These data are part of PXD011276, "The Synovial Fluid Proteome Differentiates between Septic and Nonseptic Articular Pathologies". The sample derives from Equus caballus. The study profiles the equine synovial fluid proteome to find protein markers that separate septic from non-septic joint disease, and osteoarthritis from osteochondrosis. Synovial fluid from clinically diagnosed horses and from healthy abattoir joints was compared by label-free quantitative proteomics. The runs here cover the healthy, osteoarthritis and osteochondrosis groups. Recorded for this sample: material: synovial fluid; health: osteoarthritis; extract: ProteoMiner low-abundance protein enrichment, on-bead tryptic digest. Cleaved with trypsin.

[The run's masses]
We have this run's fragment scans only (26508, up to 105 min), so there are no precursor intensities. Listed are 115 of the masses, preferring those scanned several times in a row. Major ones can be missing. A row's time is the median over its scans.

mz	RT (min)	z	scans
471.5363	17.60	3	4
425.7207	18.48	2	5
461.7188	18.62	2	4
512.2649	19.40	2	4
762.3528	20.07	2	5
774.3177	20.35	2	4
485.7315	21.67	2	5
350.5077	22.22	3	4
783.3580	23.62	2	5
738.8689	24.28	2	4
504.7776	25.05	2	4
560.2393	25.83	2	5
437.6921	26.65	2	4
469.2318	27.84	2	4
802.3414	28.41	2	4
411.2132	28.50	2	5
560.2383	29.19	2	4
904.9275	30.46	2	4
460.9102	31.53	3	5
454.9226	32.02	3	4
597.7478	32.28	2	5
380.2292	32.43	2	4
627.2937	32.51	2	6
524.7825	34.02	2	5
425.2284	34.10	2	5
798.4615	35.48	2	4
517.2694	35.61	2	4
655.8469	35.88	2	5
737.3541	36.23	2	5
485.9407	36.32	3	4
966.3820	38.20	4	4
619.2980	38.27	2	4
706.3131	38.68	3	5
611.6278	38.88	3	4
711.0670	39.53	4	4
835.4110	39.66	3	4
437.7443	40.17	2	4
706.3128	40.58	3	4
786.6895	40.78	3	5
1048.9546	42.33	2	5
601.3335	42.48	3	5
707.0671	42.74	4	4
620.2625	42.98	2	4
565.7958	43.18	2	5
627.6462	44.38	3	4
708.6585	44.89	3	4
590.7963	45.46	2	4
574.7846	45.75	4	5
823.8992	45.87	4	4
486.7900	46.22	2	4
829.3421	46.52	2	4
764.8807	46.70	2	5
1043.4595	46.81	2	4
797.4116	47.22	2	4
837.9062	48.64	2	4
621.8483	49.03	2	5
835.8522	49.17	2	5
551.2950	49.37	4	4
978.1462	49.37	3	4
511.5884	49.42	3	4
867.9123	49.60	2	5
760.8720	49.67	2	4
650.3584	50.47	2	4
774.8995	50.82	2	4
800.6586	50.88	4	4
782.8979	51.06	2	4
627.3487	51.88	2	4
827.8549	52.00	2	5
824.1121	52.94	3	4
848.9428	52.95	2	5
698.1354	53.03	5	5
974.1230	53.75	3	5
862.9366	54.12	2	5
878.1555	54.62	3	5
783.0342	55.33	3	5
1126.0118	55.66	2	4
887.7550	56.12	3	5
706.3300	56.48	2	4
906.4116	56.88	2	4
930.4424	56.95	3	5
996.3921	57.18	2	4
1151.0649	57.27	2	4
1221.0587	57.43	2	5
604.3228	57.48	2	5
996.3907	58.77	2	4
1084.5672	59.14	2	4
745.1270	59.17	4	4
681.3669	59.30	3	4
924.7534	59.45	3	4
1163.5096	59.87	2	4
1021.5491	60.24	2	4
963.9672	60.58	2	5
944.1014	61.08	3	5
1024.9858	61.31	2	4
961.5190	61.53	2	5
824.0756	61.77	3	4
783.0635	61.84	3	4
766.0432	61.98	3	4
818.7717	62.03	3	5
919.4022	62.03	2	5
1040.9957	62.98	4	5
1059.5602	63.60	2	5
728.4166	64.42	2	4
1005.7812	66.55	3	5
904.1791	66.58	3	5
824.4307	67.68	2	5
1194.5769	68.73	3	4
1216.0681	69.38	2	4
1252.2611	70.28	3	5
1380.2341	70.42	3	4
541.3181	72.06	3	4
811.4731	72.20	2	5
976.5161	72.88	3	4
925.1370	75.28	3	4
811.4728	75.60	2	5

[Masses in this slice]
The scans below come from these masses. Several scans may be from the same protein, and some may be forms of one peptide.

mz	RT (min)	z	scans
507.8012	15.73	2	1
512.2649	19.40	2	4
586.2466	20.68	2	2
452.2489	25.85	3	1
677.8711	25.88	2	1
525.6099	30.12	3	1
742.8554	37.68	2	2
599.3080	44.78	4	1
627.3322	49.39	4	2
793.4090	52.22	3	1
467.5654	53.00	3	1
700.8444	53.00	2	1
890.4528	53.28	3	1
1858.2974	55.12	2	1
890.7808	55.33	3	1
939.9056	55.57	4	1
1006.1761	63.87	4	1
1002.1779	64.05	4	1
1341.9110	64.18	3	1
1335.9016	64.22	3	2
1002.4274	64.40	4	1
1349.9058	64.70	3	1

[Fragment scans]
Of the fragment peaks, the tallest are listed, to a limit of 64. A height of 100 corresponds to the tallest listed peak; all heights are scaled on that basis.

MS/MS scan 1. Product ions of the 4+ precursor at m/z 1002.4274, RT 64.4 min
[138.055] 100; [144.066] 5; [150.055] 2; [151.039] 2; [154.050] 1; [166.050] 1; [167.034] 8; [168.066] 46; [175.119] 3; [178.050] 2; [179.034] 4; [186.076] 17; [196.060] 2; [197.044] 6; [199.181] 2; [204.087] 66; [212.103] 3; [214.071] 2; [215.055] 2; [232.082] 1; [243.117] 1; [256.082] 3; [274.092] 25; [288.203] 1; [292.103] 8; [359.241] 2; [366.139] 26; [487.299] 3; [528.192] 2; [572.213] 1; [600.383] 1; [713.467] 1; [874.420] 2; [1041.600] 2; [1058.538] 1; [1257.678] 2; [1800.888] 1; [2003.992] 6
Interpretation: no confident match

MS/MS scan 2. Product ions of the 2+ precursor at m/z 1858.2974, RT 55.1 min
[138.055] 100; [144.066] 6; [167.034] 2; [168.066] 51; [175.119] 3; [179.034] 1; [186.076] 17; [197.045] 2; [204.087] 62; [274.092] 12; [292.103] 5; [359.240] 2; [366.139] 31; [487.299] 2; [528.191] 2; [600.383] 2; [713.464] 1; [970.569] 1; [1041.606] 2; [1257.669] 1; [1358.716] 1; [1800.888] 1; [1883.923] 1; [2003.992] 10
Interpretation: not identified

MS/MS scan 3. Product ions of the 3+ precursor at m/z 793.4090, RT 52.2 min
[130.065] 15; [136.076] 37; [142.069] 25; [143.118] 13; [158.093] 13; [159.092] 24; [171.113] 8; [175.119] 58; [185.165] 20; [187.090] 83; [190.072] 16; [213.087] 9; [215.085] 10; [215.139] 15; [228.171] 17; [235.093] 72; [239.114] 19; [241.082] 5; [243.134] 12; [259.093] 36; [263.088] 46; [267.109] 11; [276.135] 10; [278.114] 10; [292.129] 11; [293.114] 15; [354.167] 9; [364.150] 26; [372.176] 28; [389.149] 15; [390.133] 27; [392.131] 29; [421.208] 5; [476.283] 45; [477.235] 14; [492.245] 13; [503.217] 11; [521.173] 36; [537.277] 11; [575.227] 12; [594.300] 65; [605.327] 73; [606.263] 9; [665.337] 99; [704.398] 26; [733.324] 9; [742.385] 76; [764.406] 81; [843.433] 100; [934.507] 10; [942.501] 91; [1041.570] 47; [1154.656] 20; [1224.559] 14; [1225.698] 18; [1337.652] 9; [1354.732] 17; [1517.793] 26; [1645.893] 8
Interpretation: MMEEIVKYEALVVTHESTIR
Confidence: confident
Fragment matches: immonium Y at 136.076; y1-NH3 at 158.093; y1 at 175.119; internal TI at 215.139; internal VK at 228.171; a2 at 235.093; internal TH at 239.114; internal EE-H2O at 241.082; internal EI at 243.134; internal EE at 259.093; b2 at 263.088; internal HE at 267.109; internal YE at 293.114; internal EEI-H2O at 354.167; internal YEA at 364.150; internal EEI at 372.176; internal MEE at 390.133; b3 at 392.131; internal KYE at 421.208; y4 at 476.283; internal YEAL at 477.235; internal KYEA at 492.245; internal MEEI at 503.217; b4 at 521.173; y5 at 605.327; b6 at 733.324; y6 at 742.385; y7 at 843.433; y8 at 942.501; y9 at 1041.570; y10 at 1154.656; b10 at 1224.559; y11 at 1225.698; b11 at 1337.652; y12 at 1354.732; y13 at 1517.793; y14 at 1645.893
Apparently also in the isolation window: AGMEWYQTC[Carbamidomethyl]SNNGLVAGFQSR (3+), giving b4 at 389.149; y4 at 537.277; b5 at 575.227; y5 at 594.300; y6 at 665.337; y7 at 764.406; y9 at 934.507

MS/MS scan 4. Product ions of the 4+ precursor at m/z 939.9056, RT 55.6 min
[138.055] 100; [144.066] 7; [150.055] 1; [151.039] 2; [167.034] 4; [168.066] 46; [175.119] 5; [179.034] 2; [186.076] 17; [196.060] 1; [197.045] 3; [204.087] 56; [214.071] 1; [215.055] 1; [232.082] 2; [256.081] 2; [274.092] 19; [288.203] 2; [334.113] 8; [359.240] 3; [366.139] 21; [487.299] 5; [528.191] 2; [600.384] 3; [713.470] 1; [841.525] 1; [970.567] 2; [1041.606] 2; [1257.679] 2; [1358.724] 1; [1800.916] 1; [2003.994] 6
Interpretation: AENQTSEAEQLIQAIR with an N-glycan of about 1956 Da, composition not settled
Confidence: fairly confident
Fragment matches: oxonium HexNAc fragment at 138.055; oxonium HexNAc fragment at 144.066; oxonium HexNAc-2H2O at 168.066; y1 at 175.119; oxonium HexNAc-H2O at 186.076; oxonium HexNAc at 204.087; y2 at 288.203; y3 at 359.240; oxonium HexHexNAc at 366.139; y4 at 487.299; oxonium Hex2HexNAc at 528.191; y5 at 600.384; y6 at 713.470; y7 at 841.525; y8 at 970.567; y9 at 1041.606; y11 at 1257.679; y12 at 1358.724; Y0 at 1800.916; Y1 at 2003.994

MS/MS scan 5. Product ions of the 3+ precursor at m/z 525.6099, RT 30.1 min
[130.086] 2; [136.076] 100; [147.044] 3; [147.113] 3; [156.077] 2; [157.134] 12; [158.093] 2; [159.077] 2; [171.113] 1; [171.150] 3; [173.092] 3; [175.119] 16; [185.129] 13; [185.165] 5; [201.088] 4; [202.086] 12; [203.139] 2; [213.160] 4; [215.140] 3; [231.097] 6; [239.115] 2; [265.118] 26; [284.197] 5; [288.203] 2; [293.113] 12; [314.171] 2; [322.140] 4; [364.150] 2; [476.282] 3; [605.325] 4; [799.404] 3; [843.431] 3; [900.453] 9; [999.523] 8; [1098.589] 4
Against scan 3, this peptide measures about 803.40 Da lighter. Shared peaks include scan 3's y1, y4 and y5.
Interpretation: YEALVVTH[Carbamidomethyl]ESTIR
Confidence: leaning
Fragment matches: immonium Y at 136.076; internal AL-CO at 157.134; y1-NH3 at 158.093; internal EA-CO at 173.092; y1 at 175.119; internal AL at 185.129; internal LV-CO at 185.165; internal EA at 201.088; internal LV at 213.160; internal TI at 215.140; a2 at 265.118; internal ALV at 284.197; y2 at 288.203; b2 at 293.113; internal EAL at 314.171; b3 at 364.150; y4 at 476.282; y5 at 605.325; y6 at 799.404; y7 at 900.453; y8 at 999.523; y9 at 1098.589

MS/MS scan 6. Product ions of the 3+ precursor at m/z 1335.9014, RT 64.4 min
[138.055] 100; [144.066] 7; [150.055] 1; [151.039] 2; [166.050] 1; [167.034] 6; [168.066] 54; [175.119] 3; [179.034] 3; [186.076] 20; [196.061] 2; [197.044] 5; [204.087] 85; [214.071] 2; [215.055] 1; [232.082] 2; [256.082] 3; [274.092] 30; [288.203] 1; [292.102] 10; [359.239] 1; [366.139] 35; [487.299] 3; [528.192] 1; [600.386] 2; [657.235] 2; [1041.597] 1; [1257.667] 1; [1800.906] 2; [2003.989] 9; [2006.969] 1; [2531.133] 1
Interpretation: AEN[Glycan:HexNAc4Hex5NeuAc2]QTSEAEQLIQAIR
Confidence: fairly confident
Fragment matches: oxonium HexNAc fragment at 138.055; oxonium HexNAc fragment at 144.066; oxonium HexNAc-2H2O at 168.066; y1 at 175.119; oxonium HexNAc-H2O at 186.076; oxonium HexNAc at 204.087; oxonium NeuAc-H2O at 274.092; y2 at 288.203; oxonium NeuAc at 292.102; y3 at 359.239; oxonium HexHexNAc at 366.139; y4 at 487.299; oxonium Hex2HexNAc at 528.192; y5 at 600.386; oxonium HexHexNAcNeuAc at 657.235; y9 at 1041.597; y11 at 1257.667; Y0 at 1800.906; Y1 at 2003.989

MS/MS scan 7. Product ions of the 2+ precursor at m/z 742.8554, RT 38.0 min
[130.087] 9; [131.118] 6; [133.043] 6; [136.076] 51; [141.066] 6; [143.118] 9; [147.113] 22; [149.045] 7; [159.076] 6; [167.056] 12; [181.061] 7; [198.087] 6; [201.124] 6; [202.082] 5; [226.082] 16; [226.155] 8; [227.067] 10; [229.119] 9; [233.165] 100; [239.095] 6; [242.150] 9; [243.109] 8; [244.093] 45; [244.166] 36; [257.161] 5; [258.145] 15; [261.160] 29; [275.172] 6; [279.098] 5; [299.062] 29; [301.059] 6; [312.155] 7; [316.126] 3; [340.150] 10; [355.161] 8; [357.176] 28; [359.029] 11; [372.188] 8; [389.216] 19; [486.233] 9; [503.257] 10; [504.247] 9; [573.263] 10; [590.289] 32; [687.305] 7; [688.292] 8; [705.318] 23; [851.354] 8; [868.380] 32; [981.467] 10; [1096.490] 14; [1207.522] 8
Interpretation: FLQDIYN[Deamidated]SNNQK
Confidence: confident
Fragment matches: y1-NH3 at 130.087; immonium Y at 136.076; y1 at 147.113; internal DI-CO at 201.124; internal SN at 202.082; internal DI at 229.119; a2 at 233.165; internal LQ at 242.150; internal NQ at 243.109; internal QD at 244.093; y2-H2O at 257.161; y2-NH3 at 258.145; b2 at 261.160; y2 at 275.172; internal YN[Deamidated] at 279.098; internal SNN at 316.126; internal LQD at 357.176; b3-NH3 at 372.188; b3 at 389.216; b4-H2O at 486.233; y4 at 503.257; b4 at 504.247; y5-NH3 at 573.263; y5 at 590.289; y6-H2O at 687.305; y6-NH3 at 688.292; y6 at 705.318; y7-NH3 at 851.354; y7 at 868.380; y8 at 981.467; b9 at 1096.490; y10-NH3 at 1207.522

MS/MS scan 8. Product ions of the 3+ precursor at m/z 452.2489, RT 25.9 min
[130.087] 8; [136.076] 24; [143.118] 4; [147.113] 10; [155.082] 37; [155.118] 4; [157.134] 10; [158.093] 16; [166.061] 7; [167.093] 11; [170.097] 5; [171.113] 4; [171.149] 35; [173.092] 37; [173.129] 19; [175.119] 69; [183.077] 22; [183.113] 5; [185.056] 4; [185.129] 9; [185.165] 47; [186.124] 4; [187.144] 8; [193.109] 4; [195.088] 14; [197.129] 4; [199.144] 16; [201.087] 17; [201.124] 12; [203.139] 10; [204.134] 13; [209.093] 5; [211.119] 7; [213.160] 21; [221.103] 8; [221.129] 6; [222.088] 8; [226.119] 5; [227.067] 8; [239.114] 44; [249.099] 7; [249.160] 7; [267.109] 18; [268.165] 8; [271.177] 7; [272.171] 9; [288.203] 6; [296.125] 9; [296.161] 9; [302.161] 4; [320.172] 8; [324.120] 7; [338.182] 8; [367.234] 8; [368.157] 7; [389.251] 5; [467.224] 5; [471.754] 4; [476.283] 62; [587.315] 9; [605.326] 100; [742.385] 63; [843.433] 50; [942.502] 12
Relative to scan 3, the neutral mass is about 1023.48 Da lighter. Recurring here: that scan's y1, y4, y5, y6, y7 and y8.
Interpretation: EALVVTHESTIR
Confidence: confident
Fragment matches: internal AL-CO at 157.134; y1-NH3 at 158.093; internal VV-CO at 171.149; a2 at 173.092; internal VT-CO at 173.129; y1 at 175.119; b2-H2O at 183.077; internal VT-H2O at 183.113; internal AL at 185.129; internal LV-CO at 185.165; y3-H2O++ at 186.124; internal VV at 199.144; b2 at 201.087; internal VT at 201.124; internal TH-CO at 211.119; internal LV at 213.160; internal TH-H2O at 221.103; internal TH at 239.114; internal HE-H2O at 249.099; internal HE at 267.109; y2-NH3 at 271.177; y2 at 288.203; b3-H2O at 296.161; internal VTH-H2O at 320.172; internal VTH at 338.182; internal THE at 368.157; y3 at 389.251; internal VTHE at 467.224; y8++ at 471.754; y4 at 476.283; y5-H2O at 587.315; y5 at 605.326; y6 at 742.385; y7 at 843.433; y8 at 942.502

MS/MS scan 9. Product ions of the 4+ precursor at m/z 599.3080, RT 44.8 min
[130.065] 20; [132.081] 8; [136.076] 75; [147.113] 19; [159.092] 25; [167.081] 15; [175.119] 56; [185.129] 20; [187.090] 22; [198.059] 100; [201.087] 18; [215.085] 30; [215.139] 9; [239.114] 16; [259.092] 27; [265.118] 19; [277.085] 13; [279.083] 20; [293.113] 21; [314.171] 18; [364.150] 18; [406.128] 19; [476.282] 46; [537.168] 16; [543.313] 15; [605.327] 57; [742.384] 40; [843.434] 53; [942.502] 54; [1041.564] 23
Interpretation: M[Oxidation]MEEIVKYEALVVTHESTIR
Confidence: tentative
Other contenders: MM[Oxidation]EEIVKYEALVVTHESTIR (tentative)
Fragment matches (first sequence): immonium Y at 136.076; y1 at 175.119; internal AL at 185.129; internal EA at 201.087; b2-CH4SO at 215.085; internal TI at 215.139; internal TH at 239.114; internal EE at 259.092; internal YE-CO at 265.118; b2 at 279.083; internal YE at 293.113; internal EAL at 314.171; internal YEA at 364.150; y4 at 476.282; b4 at 537.168; y5 at 605.327; y6 at 742.384; y7 at 843.434; y8 at 942.502; y9 at 1041.564

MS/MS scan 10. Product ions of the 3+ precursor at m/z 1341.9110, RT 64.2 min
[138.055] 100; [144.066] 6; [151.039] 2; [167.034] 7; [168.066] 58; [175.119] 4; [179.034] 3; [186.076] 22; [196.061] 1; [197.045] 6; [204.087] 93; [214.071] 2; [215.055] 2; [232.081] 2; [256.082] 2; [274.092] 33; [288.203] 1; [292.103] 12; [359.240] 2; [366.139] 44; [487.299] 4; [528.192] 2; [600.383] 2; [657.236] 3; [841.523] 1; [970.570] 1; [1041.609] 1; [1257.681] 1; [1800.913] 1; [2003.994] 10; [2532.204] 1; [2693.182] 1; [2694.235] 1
Interpretation: AENQTSEAEQLIQAIR plus an N-glycan near 2223 Da; its composition is open
Confidence: fairly confident
Fragment matches: oxonium HexNAc fragment at 138.055; oxonium HexNAc fragment at 144.066; oxonium HexNAc-2H2O at 168.066; y1 at 175.119; oxonium HexNAc-H2O at 186.076; oxonium HexNAc at 204.087; y2 at 288.203; y3 at 359.240; oxonium HexHexNAc at 366.139; y4 at 487.299; oxonium Hex2HexNAc at 528.192; y5 at 600.383; y7 at 841.523; y8 at 970.570; y9 at 1041.609; y11 at 1257.681; Y0 at 1800.913; Y1 at 2003.994

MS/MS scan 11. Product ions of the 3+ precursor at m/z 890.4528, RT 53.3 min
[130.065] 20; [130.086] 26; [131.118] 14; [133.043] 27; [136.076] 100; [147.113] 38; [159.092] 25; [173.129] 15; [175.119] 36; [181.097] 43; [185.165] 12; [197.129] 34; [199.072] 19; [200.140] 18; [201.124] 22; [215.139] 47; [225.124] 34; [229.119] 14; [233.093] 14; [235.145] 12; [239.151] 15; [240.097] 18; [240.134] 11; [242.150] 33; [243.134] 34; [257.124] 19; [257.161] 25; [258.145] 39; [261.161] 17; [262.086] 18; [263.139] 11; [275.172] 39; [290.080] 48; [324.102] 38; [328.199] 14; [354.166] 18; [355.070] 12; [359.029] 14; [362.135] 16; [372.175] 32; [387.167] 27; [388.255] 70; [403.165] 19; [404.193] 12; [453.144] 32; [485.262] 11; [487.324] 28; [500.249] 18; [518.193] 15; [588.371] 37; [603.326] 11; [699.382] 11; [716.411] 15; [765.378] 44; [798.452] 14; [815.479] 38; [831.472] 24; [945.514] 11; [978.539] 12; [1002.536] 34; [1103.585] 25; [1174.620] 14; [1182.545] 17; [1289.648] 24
Interpretation: AKQQFLVYC[Carbamidomethyl]EIDATGNGWTVLQK
Confidence: confident
Fragment matches: y1-NH3 at 130.086; immonium C(cam) at 133.043; immonium Y at 136.076; y1 at 147.113; immonium W at 159.092; internal TV-CO at 173.129; b2 at 200.140; internal TV at 201.124; internal EI-CO at 215.139; internal EI-H2O at 225.124; internal ID at 229.119; internal VY-CO at 235.145; internal LQ at 242.150; internal EI at 243.134; internal QQ at 257.124; y2-H2O at 257.161; y2-NH3 at 258.145; internal FL at 261.161; internal C[Carbamidomethyl]E-CO at 262.086; internal VY at 263.139; y2 at 275.172; internal C[Carbamidomethyl]E at 290.080; internal YC[Carbamidomethyl] at 324.102; b3 at 328.199; y3 at 388.255; internal C[Carbamidomethyl]EI at 403.165; internal QQF at 404.193; internal YC[Carbamidomethyl]E at 453.144; y4 at 487.324; internal C[Carbamidomethyl]EID at 518.193; y5 at 588.371; b5 at 603.326; b6-NH3 at 699.382; b6 at 716.411; b7-NH3 at 798.452; b7 at 815.479; y7 at 831.472; y8 at 945.514; b8 at 978.539; y9 at 1002.536; y10 at 1103.585; y11 at 1174.620; y12 at 1289.648

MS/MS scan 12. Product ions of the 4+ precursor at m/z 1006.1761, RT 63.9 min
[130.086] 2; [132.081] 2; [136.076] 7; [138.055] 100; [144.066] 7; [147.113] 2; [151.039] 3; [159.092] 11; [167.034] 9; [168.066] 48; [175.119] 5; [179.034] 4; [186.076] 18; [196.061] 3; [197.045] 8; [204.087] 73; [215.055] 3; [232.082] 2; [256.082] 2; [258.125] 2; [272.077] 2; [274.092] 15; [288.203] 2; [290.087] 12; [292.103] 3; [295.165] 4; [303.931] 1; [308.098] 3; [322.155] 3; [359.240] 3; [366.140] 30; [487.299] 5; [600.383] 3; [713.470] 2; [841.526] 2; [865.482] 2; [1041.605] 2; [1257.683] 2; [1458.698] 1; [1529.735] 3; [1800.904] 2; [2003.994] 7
Interpretation: AEN[Glycan:HexNAc4Hex5NeuAc1NeuGc1]QTSEAEQLIQAIR
Confidence: fairly confident
Fragment matches: oxonium HexNAc fragment at 138.055; oxonium HexNAc fragment at 144.066; oxonium HexNAc-2H2O at 168.066; y1 at 175.119; oxonium HexNAc-H2O at 186.076; oxonium HexNAc at 204.087; oxonium NeuAc-H2O at 274.092; y2 at 288.203; oxonium NeuGc-H2O at 290.087; oxonium NeuAc at 292.103; oxonium NeuGc at 308.098; y3 at 359.240; oxonium HexHexNAc at 366.140; y4 at 487.299; y5 at 600.383; y6 at 713.470; y7 at 841.526; y9 at 1041.605; y11 at 1257.683; Y0 at 1800.904; Y1 at 2003.994

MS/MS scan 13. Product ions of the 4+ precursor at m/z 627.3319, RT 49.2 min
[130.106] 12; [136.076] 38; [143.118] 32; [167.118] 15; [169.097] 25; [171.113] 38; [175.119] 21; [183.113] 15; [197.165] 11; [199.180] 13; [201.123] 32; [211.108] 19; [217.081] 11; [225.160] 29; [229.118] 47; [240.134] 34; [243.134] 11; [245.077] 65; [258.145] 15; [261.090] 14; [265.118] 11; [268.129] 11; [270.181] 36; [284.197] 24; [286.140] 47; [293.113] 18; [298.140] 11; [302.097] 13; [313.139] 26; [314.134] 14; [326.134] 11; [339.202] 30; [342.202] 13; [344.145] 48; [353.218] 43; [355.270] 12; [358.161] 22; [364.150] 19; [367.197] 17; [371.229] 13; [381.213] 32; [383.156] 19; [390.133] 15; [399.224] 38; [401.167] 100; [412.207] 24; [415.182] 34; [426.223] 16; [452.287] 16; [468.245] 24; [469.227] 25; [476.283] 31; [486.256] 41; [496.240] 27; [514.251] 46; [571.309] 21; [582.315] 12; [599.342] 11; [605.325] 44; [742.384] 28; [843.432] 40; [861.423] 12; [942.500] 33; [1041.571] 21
Compared with scan 3, the neutral mass is about 128.09 Da heavier. Shared peaks include scan 3's y1, y4, y5, y6, y7, y8 and y9. Moved by the same mass: that scan's b6 to 861.423 (b7 here).
Interpretation: KMMEEIVKYEALVVTHESTIR
Confidence: fairly confident
Fragment matches: immonium Y at 136.076; y1 at 175.119; y4 at 476.283; b8-H2O++ at 486.256; y5 at 605.325; y6 at 742.384; y7 at 843.432; b7 at 861.423; y8 at 942.500; y9 at 1041.571

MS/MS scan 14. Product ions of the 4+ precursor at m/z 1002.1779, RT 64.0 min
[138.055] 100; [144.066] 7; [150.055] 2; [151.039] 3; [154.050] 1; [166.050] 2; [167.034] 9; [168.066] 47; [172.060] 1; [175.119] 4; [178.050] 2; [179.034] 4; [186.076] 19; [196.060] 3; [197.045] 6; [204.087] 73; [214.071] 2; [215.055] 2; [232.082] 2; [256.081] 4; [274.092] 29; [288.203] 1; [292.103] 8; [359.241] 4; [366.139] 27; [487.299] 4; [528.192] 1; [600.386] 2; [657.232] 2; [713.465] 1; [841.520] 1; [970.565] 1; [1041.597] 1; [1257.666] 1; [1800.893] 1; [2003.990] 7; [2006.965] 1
Interpretation: AEN[Glycan:HexNAc4Hex5NeuAc2]QTSEAEQLIQAIR
Confidence: fairly confident
Fragment matches: oxonium HexNAc fragment at 138.055; oxonium HexNAc fragment at 144.066; oxonium HexNAc-2H2O at 168.066; y1 at 175.119; oxonium HexNAc-H2O at 186.076; oxonium HexNAc at 204.087; oxonium NeuAc-H2O at 274.092; y2 at 288.203; oxonium NeuAc at 292.103; y3 at 359.241; oxonium HexHexNAc at 366.139; y4 at 487.299; oxonium Hex2HexNAc at 528.192; y5 at 600.386; oxonium HexHexNAcNeuAc at 657.232; y6 at 713.465; y7 at 841.520; y8 at 970.565; y9 at 1041.597; y11 at 1257.666; Y0 at 1800.893; Y1 at 2003.990

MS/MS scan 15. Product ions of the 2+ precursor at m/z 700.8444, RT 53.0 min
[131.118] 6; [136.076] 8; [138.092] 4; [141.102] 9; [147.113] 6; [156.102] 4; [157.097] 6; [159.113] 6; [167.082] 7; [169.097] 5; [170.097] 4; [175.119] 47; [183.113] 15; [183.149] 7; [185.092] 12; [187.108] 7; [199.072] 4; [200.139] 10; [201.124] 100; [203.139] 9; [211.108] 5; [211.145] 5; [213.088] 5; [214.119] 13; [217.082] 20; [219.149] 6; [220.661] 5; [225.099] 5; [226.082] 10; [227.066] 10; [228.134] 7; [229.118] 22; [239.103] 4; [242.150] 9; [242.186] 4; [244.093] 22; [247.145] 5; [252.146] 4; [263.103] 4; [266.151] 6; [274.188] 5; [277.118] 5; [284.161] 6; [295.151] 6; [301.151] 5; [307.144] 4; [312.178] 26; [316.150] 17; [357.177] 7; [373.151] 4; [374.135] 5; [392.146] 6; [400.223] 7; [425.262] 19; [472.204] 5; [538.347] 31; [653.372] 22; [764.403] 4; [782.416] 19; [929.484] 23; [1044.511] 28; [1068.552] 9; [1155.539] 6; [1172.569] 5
Interpretation: DLQDFEDILHR
Confidence: confident
Fragment matches: y1 at 175.119; a2 at 201.124; b2-H2O at 211.108; b2 at 229.118; internal LQ at 242.150; internal QD at 244.093; internal DF at 263.103; internal FE at 277.118; y2-NH3 at 295.151; y2 at 312.178; b3 at 357.177; internal DFE-H2O at 374.135; internal DFE at 392.146; y3 at 425.262; b4 at 472.204; y4 at 538.347; y5 at 653.372; y6-H2O at 764.403; y6 at 782.416; y7 at 929.484; y8 at 1044.511; y9-NH3 at 1155.539; y9 at 1172.569

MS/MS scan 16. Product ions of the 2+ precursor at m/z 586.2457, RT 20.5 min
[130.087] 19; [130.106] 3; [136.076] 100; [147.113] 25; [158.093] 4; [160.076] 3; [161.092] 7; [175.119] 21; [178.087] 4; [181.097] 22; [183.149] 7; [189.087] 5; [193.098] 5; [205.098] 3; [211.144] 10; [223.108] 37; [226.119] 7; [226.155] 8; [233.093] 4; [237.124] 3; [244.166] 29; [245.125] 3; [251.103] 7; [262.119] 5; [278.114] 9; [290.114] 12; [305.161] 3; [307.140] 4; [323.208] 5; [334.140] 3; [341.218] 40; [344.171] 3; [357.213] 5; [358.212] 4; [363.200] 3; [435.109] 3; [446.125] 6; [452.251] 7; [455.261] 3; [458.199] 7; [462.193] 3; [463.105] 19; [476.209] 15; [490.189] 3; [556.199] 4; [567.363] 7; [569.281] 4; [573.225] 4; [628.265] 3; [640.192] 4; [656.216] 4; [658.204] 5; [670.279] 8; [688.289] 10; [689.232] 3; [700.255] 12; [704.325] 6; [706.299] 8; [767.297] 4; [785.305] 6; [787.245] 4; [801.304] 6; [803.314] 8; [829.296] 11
Interpretation: TSYNPDEPPK with an aluminium ion in place of three protons (+23.958 Da) (unlocalised)
Confidence: fairly confident
Fragment matches: y1-NH3 at 130.087; immonium Y at 136.076; y1 at 147.113; a2 at 161.092; b2 at 189.087; internal SY-CO at 223.108; y2-H2O at 226.155; internal SY-H2O at 233.093; y2 at 244.166; internal SY at 251.103; internal YN at 278.114; y3-H2O at 323.208; b3-H2O at 334.140; y3 at 341.218; y4-H2O at 476.209; y6-H2O at 688.289; y6 at 706.299; y7-NH3 at 803.314

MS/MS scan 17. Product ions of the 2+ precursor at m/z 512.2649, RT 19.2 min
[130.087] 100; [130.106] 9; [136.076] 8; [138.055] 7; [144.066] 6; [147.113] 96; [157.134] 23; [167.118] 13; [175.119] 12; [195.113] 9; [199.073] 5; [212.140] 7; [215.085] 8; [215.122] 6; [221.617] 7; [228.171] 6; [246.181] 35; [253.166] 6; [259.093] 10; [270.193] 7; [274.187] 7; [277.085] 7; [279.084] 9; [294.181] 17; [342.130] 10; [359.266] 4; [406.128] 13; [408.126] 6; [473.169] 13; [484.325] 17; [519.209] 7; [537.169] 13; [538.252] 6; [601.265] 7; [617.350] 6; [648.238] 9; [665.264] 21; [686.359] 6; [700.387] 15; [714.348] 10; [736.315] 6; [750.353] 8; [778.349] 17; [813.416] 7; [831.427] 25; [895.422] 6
Interpretation: KMM[Oxidation]EEIVK
Confidence: leaning
Other contenders: KM[Oxidation]MEEIVK (doubtful)
Fragment matches (first sequence): y1-NH3 at 130.087; y1 at 147.113; y2-H2O at 228.171; y2 at 246.181; internal EE at 259.093; internal M[Oxidation]E at 277.085; internal MM[Oxidation] at 279.084; y3 at 359.266; internal M[Oxidation]EE at 406.128; internal MM[Oxidation]E at 408.126; internal M[Oxidation]EEI at 519.209; internal MM[Oxidation]EE at 537.169; b5-CH4SO at 601.265; y5 at 617.350; b5-NH3 at 648.238; b5 at 665.264; y6-CH4SO at 700.387; b6-CH4SO at 714.348; a6 at 750.353; b6 at 778.349; b7-CH4SO at 813.416; y7-CH4SO at 831.427; y7 at 895.422

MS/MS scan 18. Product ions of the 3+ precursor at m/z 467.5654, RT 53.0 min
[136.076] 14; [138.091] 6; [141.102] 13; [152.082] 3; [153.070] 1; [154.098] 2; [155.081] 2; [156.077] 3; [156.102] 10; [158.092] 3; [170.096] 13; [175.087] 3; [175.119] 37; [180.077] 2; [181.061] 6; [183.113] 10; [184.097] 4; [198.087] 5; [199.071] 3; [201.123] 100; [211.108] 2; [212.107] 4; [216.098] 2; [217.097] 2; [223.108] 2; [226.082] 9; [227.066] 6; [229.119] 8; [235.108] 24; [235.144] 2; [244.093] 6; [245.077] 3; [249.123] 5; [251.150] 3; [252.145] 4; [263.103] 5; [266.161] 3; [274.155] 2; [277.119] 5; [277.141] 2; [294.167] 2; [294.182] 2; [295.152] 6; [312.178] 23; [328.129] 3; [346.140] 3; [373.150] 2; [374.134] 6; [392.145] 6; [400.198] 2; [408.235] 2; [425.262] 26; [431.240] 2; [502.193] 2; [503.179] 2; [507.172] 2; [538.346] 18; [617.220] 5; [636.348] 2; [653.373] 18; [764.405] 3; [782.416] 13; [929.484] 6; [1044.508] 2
Same neutral mass as scan 15, in a different charge state and at about the same time. Recurring here: scan 15's y1, y2, y3, y4, y5, y6, y7 and y8.
Interpretation: DLQDFEDILHR
Confidence: confident
Fragment matches: y1-NH3 at 158.092; y1 at 175.119; a2 at 201.123; b2-H2O at 211.108; internal QD-CO at 216.098; internal ED-H2O at 227.066; b2 at 229.119; internal DF-CO at 235.108; internal QD at 244.093; internal ED at 245.077; internal FE-CO at 249.123; internal LH at 251.150; internal DF at 263.103; internal FE at 277.119; y2-H2O at 294.167; y2-NH3 at 295.152; y2 at 312.178; internal DFE-H2O at 374.134; internal DFE at 392.145; y3-NH3 at 408.235; y3 at 425.262; internal DFED at 507.172; y4 at 538.346; y5-NH3 at 636.348; y5 at 653.373; y6-H2O at 764.405; y6 at 782.416; y7 at 929.484; y8 at 1044.508

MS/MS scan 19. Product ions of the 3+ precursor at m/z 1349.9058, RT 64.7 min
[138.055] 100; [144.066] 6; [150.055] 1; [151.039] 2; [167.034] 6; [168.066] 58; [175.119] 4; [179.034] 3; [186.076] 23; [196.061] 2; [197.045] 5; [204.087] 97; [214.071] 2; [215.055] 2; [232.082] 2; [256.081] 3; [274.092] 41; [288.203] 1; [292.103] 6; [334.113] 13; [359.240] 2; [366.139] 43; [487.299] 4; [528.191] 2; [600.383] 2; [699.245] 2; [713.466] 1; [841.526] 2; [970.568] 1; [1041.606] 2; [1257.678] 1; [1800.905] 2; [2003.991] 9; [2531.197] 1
Interpretation: AEN[Glycan:HexNAc5Hex4NeuAc2]QTSEAEQLIQAIR via the M+1 peak
Confidence: fairly confident
Fragment matches: oxonium HexNAc fragment at 138.055; oxonium HexNAc fragment at 144.066; oxonium HexNAc-2H2O at 168.066; y1 at 175.119; oxonium HexNAc-H2O at 186.076; oxonium HexNAc at 204.087; oxonium NeuAc-H2O at 274.092; y2 at 288.203; oxonium NeuAc at 292.103; y3 at 359.240; oxonium HexHexNAc at 366.139; y4 at 487.299; oxonium Hex2HexNAc at 528.191; y5 at 600.383; y6 at 713.466; y7 at 841.526; y8 at 970.568; y9 at 1041.606; y11 at 1257.678; Y0 at 1800.905; Y1 at 2003.991

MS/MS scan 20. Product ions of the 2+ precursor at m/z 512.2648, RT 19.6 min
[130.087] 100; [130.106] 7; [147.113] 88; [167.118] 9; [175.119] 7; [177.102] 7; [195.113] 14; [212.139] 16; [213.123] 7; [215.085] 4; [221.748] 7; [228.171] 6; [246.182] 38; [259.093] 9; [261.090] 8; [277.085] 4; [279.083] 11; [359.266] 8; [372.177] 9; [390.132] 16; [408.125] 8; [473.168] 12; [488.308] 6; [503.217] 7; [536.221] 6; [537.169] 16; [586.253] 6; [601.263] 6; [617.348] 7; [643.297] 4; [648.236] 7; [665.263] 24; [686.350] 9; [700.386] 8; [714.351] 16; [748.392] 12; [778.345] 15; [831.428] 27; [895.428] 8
Interpretation: KM[Oxidation]MEEIVK
Confidence: fairly confident
Other contenders: KMM[Oxidation]EEIVK (doubtful)
Fragment matches (first sequence): y1-NH3 at 130.087; y1 at 147.113; b2-CH4SO at 212.139; y2-H2O at 228.171; y2 at 246.182; internal EE at 259.093; internal ME at 261.090; internal M[Oxidation]M at 279.083; y3 at 359.266; internal EEI at 372.177; internal MEE at 390.132; internal M[Oxidation]ME at 408.125; y4 at 488.308; internal MEEI at 503.217; b4 at 536.221; internal M[Oxidation]MEE at 537.169; b5-CH4SO at 601.263; y5 at 617.348; b5-NH3 at 648.236; b5 at 665.263; b6-CH4SO at 714.351; y6 at 748.392; b6 at 778.345; y7-CH4SO at 831.428; y7 at 895.428

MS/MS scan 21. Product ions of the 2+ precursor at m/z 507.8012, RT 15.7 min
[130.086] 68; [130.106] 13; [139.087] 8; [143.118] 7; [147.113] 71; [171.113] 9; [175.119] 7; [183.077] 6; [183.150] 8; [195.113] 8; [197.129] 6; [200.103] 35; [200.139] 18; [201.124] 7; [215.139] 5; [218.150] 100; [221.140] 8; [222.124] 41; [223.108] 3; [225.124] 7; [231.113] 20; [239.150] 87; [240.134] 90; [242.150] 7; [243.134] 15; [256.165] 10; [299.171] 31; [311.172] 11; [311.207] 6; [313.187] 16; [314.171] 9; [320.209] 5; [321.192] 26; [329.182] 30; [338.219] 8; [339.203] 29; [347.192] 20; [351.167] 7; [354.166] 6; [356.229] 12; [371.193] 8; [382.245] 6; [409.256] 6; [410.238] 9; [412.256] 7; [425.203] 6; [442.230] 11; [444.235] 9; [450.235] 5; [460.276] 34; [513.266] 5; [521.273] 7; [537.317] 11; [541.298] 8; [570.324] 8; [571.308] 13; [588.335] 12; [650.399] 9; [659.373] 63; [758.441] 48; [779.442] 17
Interpretation: QKVAQLEAK
Confidence: confident
Fragment matches: y1-NH3 at 130.086; internal VA-CO at 143.118; y1 at 147.113; internal VA at 171.113; internal AQ at 200.103; y2-H2O at 200.139; y2-NH3 at 201.124; internal LE-CO at 215.139; y2 at 218.150; internal LE-H2O at 225.124; b2-H2O at 239.150; b2-NH3 at 240.134; internal QL at 242.150; internal LE at 243.134; internal VAQ at 299.171; internal AQL at 313.187; internal LEA at 314.171; y3-H2O at 329.182; b3-H2O at 338.219; b3-NH3 at 339.203; y3 at 347.192; b3 at 356.229; internal QLE at 371.193; b4-H2O at 409.256; b4-NH3 at 410.238; internal VAQL at 412.256; internal AQLE at 442.230; y4 at 460.276; b5-H2O at 537.317; y5-H2O at 570.324; y5-NH3 at 571.308; y5 at 588.335; b6-H2O at 650.399; y6 at 659.373; y7 at 758.441; b7-H2O at 779.442

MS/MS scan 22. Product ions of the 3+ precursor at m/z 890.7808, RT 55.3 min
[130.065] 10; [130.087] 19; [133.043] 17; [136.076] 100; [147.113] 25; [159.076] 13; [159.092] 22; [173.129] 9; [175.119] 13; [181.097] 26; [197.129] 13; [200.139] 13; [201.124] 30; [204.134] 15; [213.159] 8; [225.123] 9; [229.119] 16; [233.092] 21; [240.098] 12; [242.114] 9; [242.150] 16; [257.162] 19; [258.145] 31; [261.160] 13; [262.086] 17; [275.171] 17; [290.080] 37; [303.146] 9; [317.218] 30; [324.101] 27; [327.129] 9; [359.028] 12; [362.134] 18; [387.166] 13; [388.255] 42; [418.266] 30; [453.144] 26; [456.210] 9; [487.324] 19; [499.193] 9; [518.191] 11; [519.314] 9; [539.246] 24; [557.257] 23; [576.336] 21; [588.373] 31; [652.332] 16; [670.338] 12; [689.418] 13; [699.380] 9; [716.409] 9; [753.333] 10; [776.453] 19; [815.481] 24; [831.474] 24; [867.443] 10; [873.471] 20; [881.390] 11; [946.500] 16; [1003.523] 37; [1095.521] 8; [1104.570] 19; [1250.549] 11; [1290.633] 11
Against scan 11, the neutral mass is about 0.98 Da heavier. Shared peaks include scan 11's b6, b7, y1, y2, y3, y4, y5 and y7. Moved by the same mass: that scan's y8 to 946.500, y9 to 1003.523, y10 to 1104.570, y12 to 1290.633.
Interpretation: AKQQFLVYC[Carbamidomethyl]EIDATGN[Deamidated]GWTVLQK
Confidence: confident
Fragment matches: y1-NH3 at 130.087; immonium C(cam) at 133.043; immonium Y at 136.076; y1 at 147.113; immonium W at 159.092; b2 at 200.139; y2-H2O at 257.162; y2-NH3 at 258.145; y2 at 275.171; y3 at 388.255; internal YC[Carbamidomethyl]E at 453.144; y4 at 487.324; internal C[Carbamidomethyl]EID at 518.191; y5 at 588.373; b6-NH3 at 699.380; b6 at 716.409; b7 at 815.481; y7 at 831.474; y8 at 946.500; y9 at 1003.523; y10 at 1104.570; y12 at 1290.633

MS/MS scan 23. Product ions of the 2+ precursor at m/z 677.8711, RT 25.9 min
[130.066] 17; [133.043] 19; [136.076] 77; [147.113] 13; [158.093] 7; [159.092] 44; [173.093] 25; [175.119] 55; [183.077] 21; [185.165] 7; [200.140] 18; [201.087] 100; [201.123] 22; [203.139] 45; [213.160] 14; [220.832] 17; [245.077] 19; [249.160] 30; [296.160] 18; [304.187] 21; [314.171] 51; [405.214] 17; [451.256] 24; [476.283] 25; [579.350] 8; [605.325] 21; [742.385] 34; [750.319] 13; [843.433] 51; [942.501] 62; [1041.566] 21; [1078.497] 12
The same neutral mass as scan 8, at another charge and at about the same time. Recurring here: scan 8's b2, y1, y4, y5, y6, y7 and y8.
Interpretation: EALVVTHESTIR
Confidence: confident
Fragment matches: y1-NH3 at 158.093; a2 at 173.093; y1 at 175.119; b2-H2O at 183.077; internal LV-CO at 185.165; b2 at 201.087; internal VT at 201.123; internal LV at 213.160; b3-H2O at 296.160; b3 at 314.171; y4 at 476.283; y5 at 605.325; y6 at 742.385; y7 at 843.433; y8 at 942.501; y9 at 1041.566

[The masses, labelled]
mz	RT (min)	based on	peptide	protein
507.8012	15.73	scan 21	QKVAQLEAK	FGG
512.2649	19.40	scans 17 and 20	KM[Oxidation]MEEIVK (site uncertain)	FGG
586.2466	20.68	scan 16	TSYNPDEPPK with an aluminium ion in place of three protons (+23.958 Da); the site is not settled	FGG
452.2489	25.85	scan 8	EALVVTHESTIR	FGG
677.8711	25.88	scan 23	EALVVTHESTIR	FGG
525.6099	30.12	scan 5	YEALVVTH[Carbamidomethyl]ESTIR (uncertain)	FGG, if the peptide is right
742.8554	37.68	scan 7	FLQDIYN[Deamidated]SNNQK	FGG
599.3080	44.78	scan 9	M[Oxidation]MEEIVKYEALVVTHESTIR (site uncertain)	FGG
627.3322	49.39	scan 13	KMMEEIVKYEALVVTHESTIR	FGG
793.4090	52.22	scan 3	MMEEIVKYEALVVTHESTIR	FGG
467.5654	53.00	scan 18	DLQDFEDILHR	FGG
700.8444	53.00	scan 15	DLQDFEDILHR	FGG
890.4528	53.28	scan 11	AKQQFLVYC[Carbamidomethyl]EIDATGNGWTVLQK	FGG
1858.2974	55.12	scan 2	no label	-
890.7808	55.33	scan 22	AKQQFLVYC[Carbamidomethyl]EIDATGN[Deamidated]GWTVLQK	FGG
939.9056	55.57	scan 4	AENQTSEAEQLIQAIR, glycosylated (about 1956 Da of glycan, composition uncertain)	FGG
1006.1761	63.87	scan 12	AEN[Glycan:HexNAc4Hex5NeuAc1NeuGc1]QTSEAEQLIQAIR	FGG
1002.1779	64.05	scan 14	AEN[Glycan:HexNAc4Hex5NeuAc2]QTSEAEQLIQAIR	FGG
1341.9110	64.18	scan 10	AENQTSEAEQLIQAIR with an N-glycan of about 2223 Da, composition not settled	FGG
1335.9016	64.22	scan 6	AEN[Glycan:HexNAc4Hex5NeuAc2]QTSEAEQLIQAIR	FGG
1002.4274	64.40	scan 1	no label	-
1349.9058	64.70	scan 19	AEN[Glycan:HexNAc5Hex4NeuAc2]QTSEAEQLIQAIR via the M+1 peak	FGG

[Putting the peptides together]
- Scans 3, 4, 6, 7, 8, 9, 10, 11, 12, 13, 14, 15, 16, 17, 18, 19, 20, 21, 22 and 23: 10 peptides of Fibrinogen gamma chain (FGG, F6W2Y1). These scans cover residues 65-101, 114-146, 152-160 and 207-229 of its 444 residues. Scan 5 may belong here too.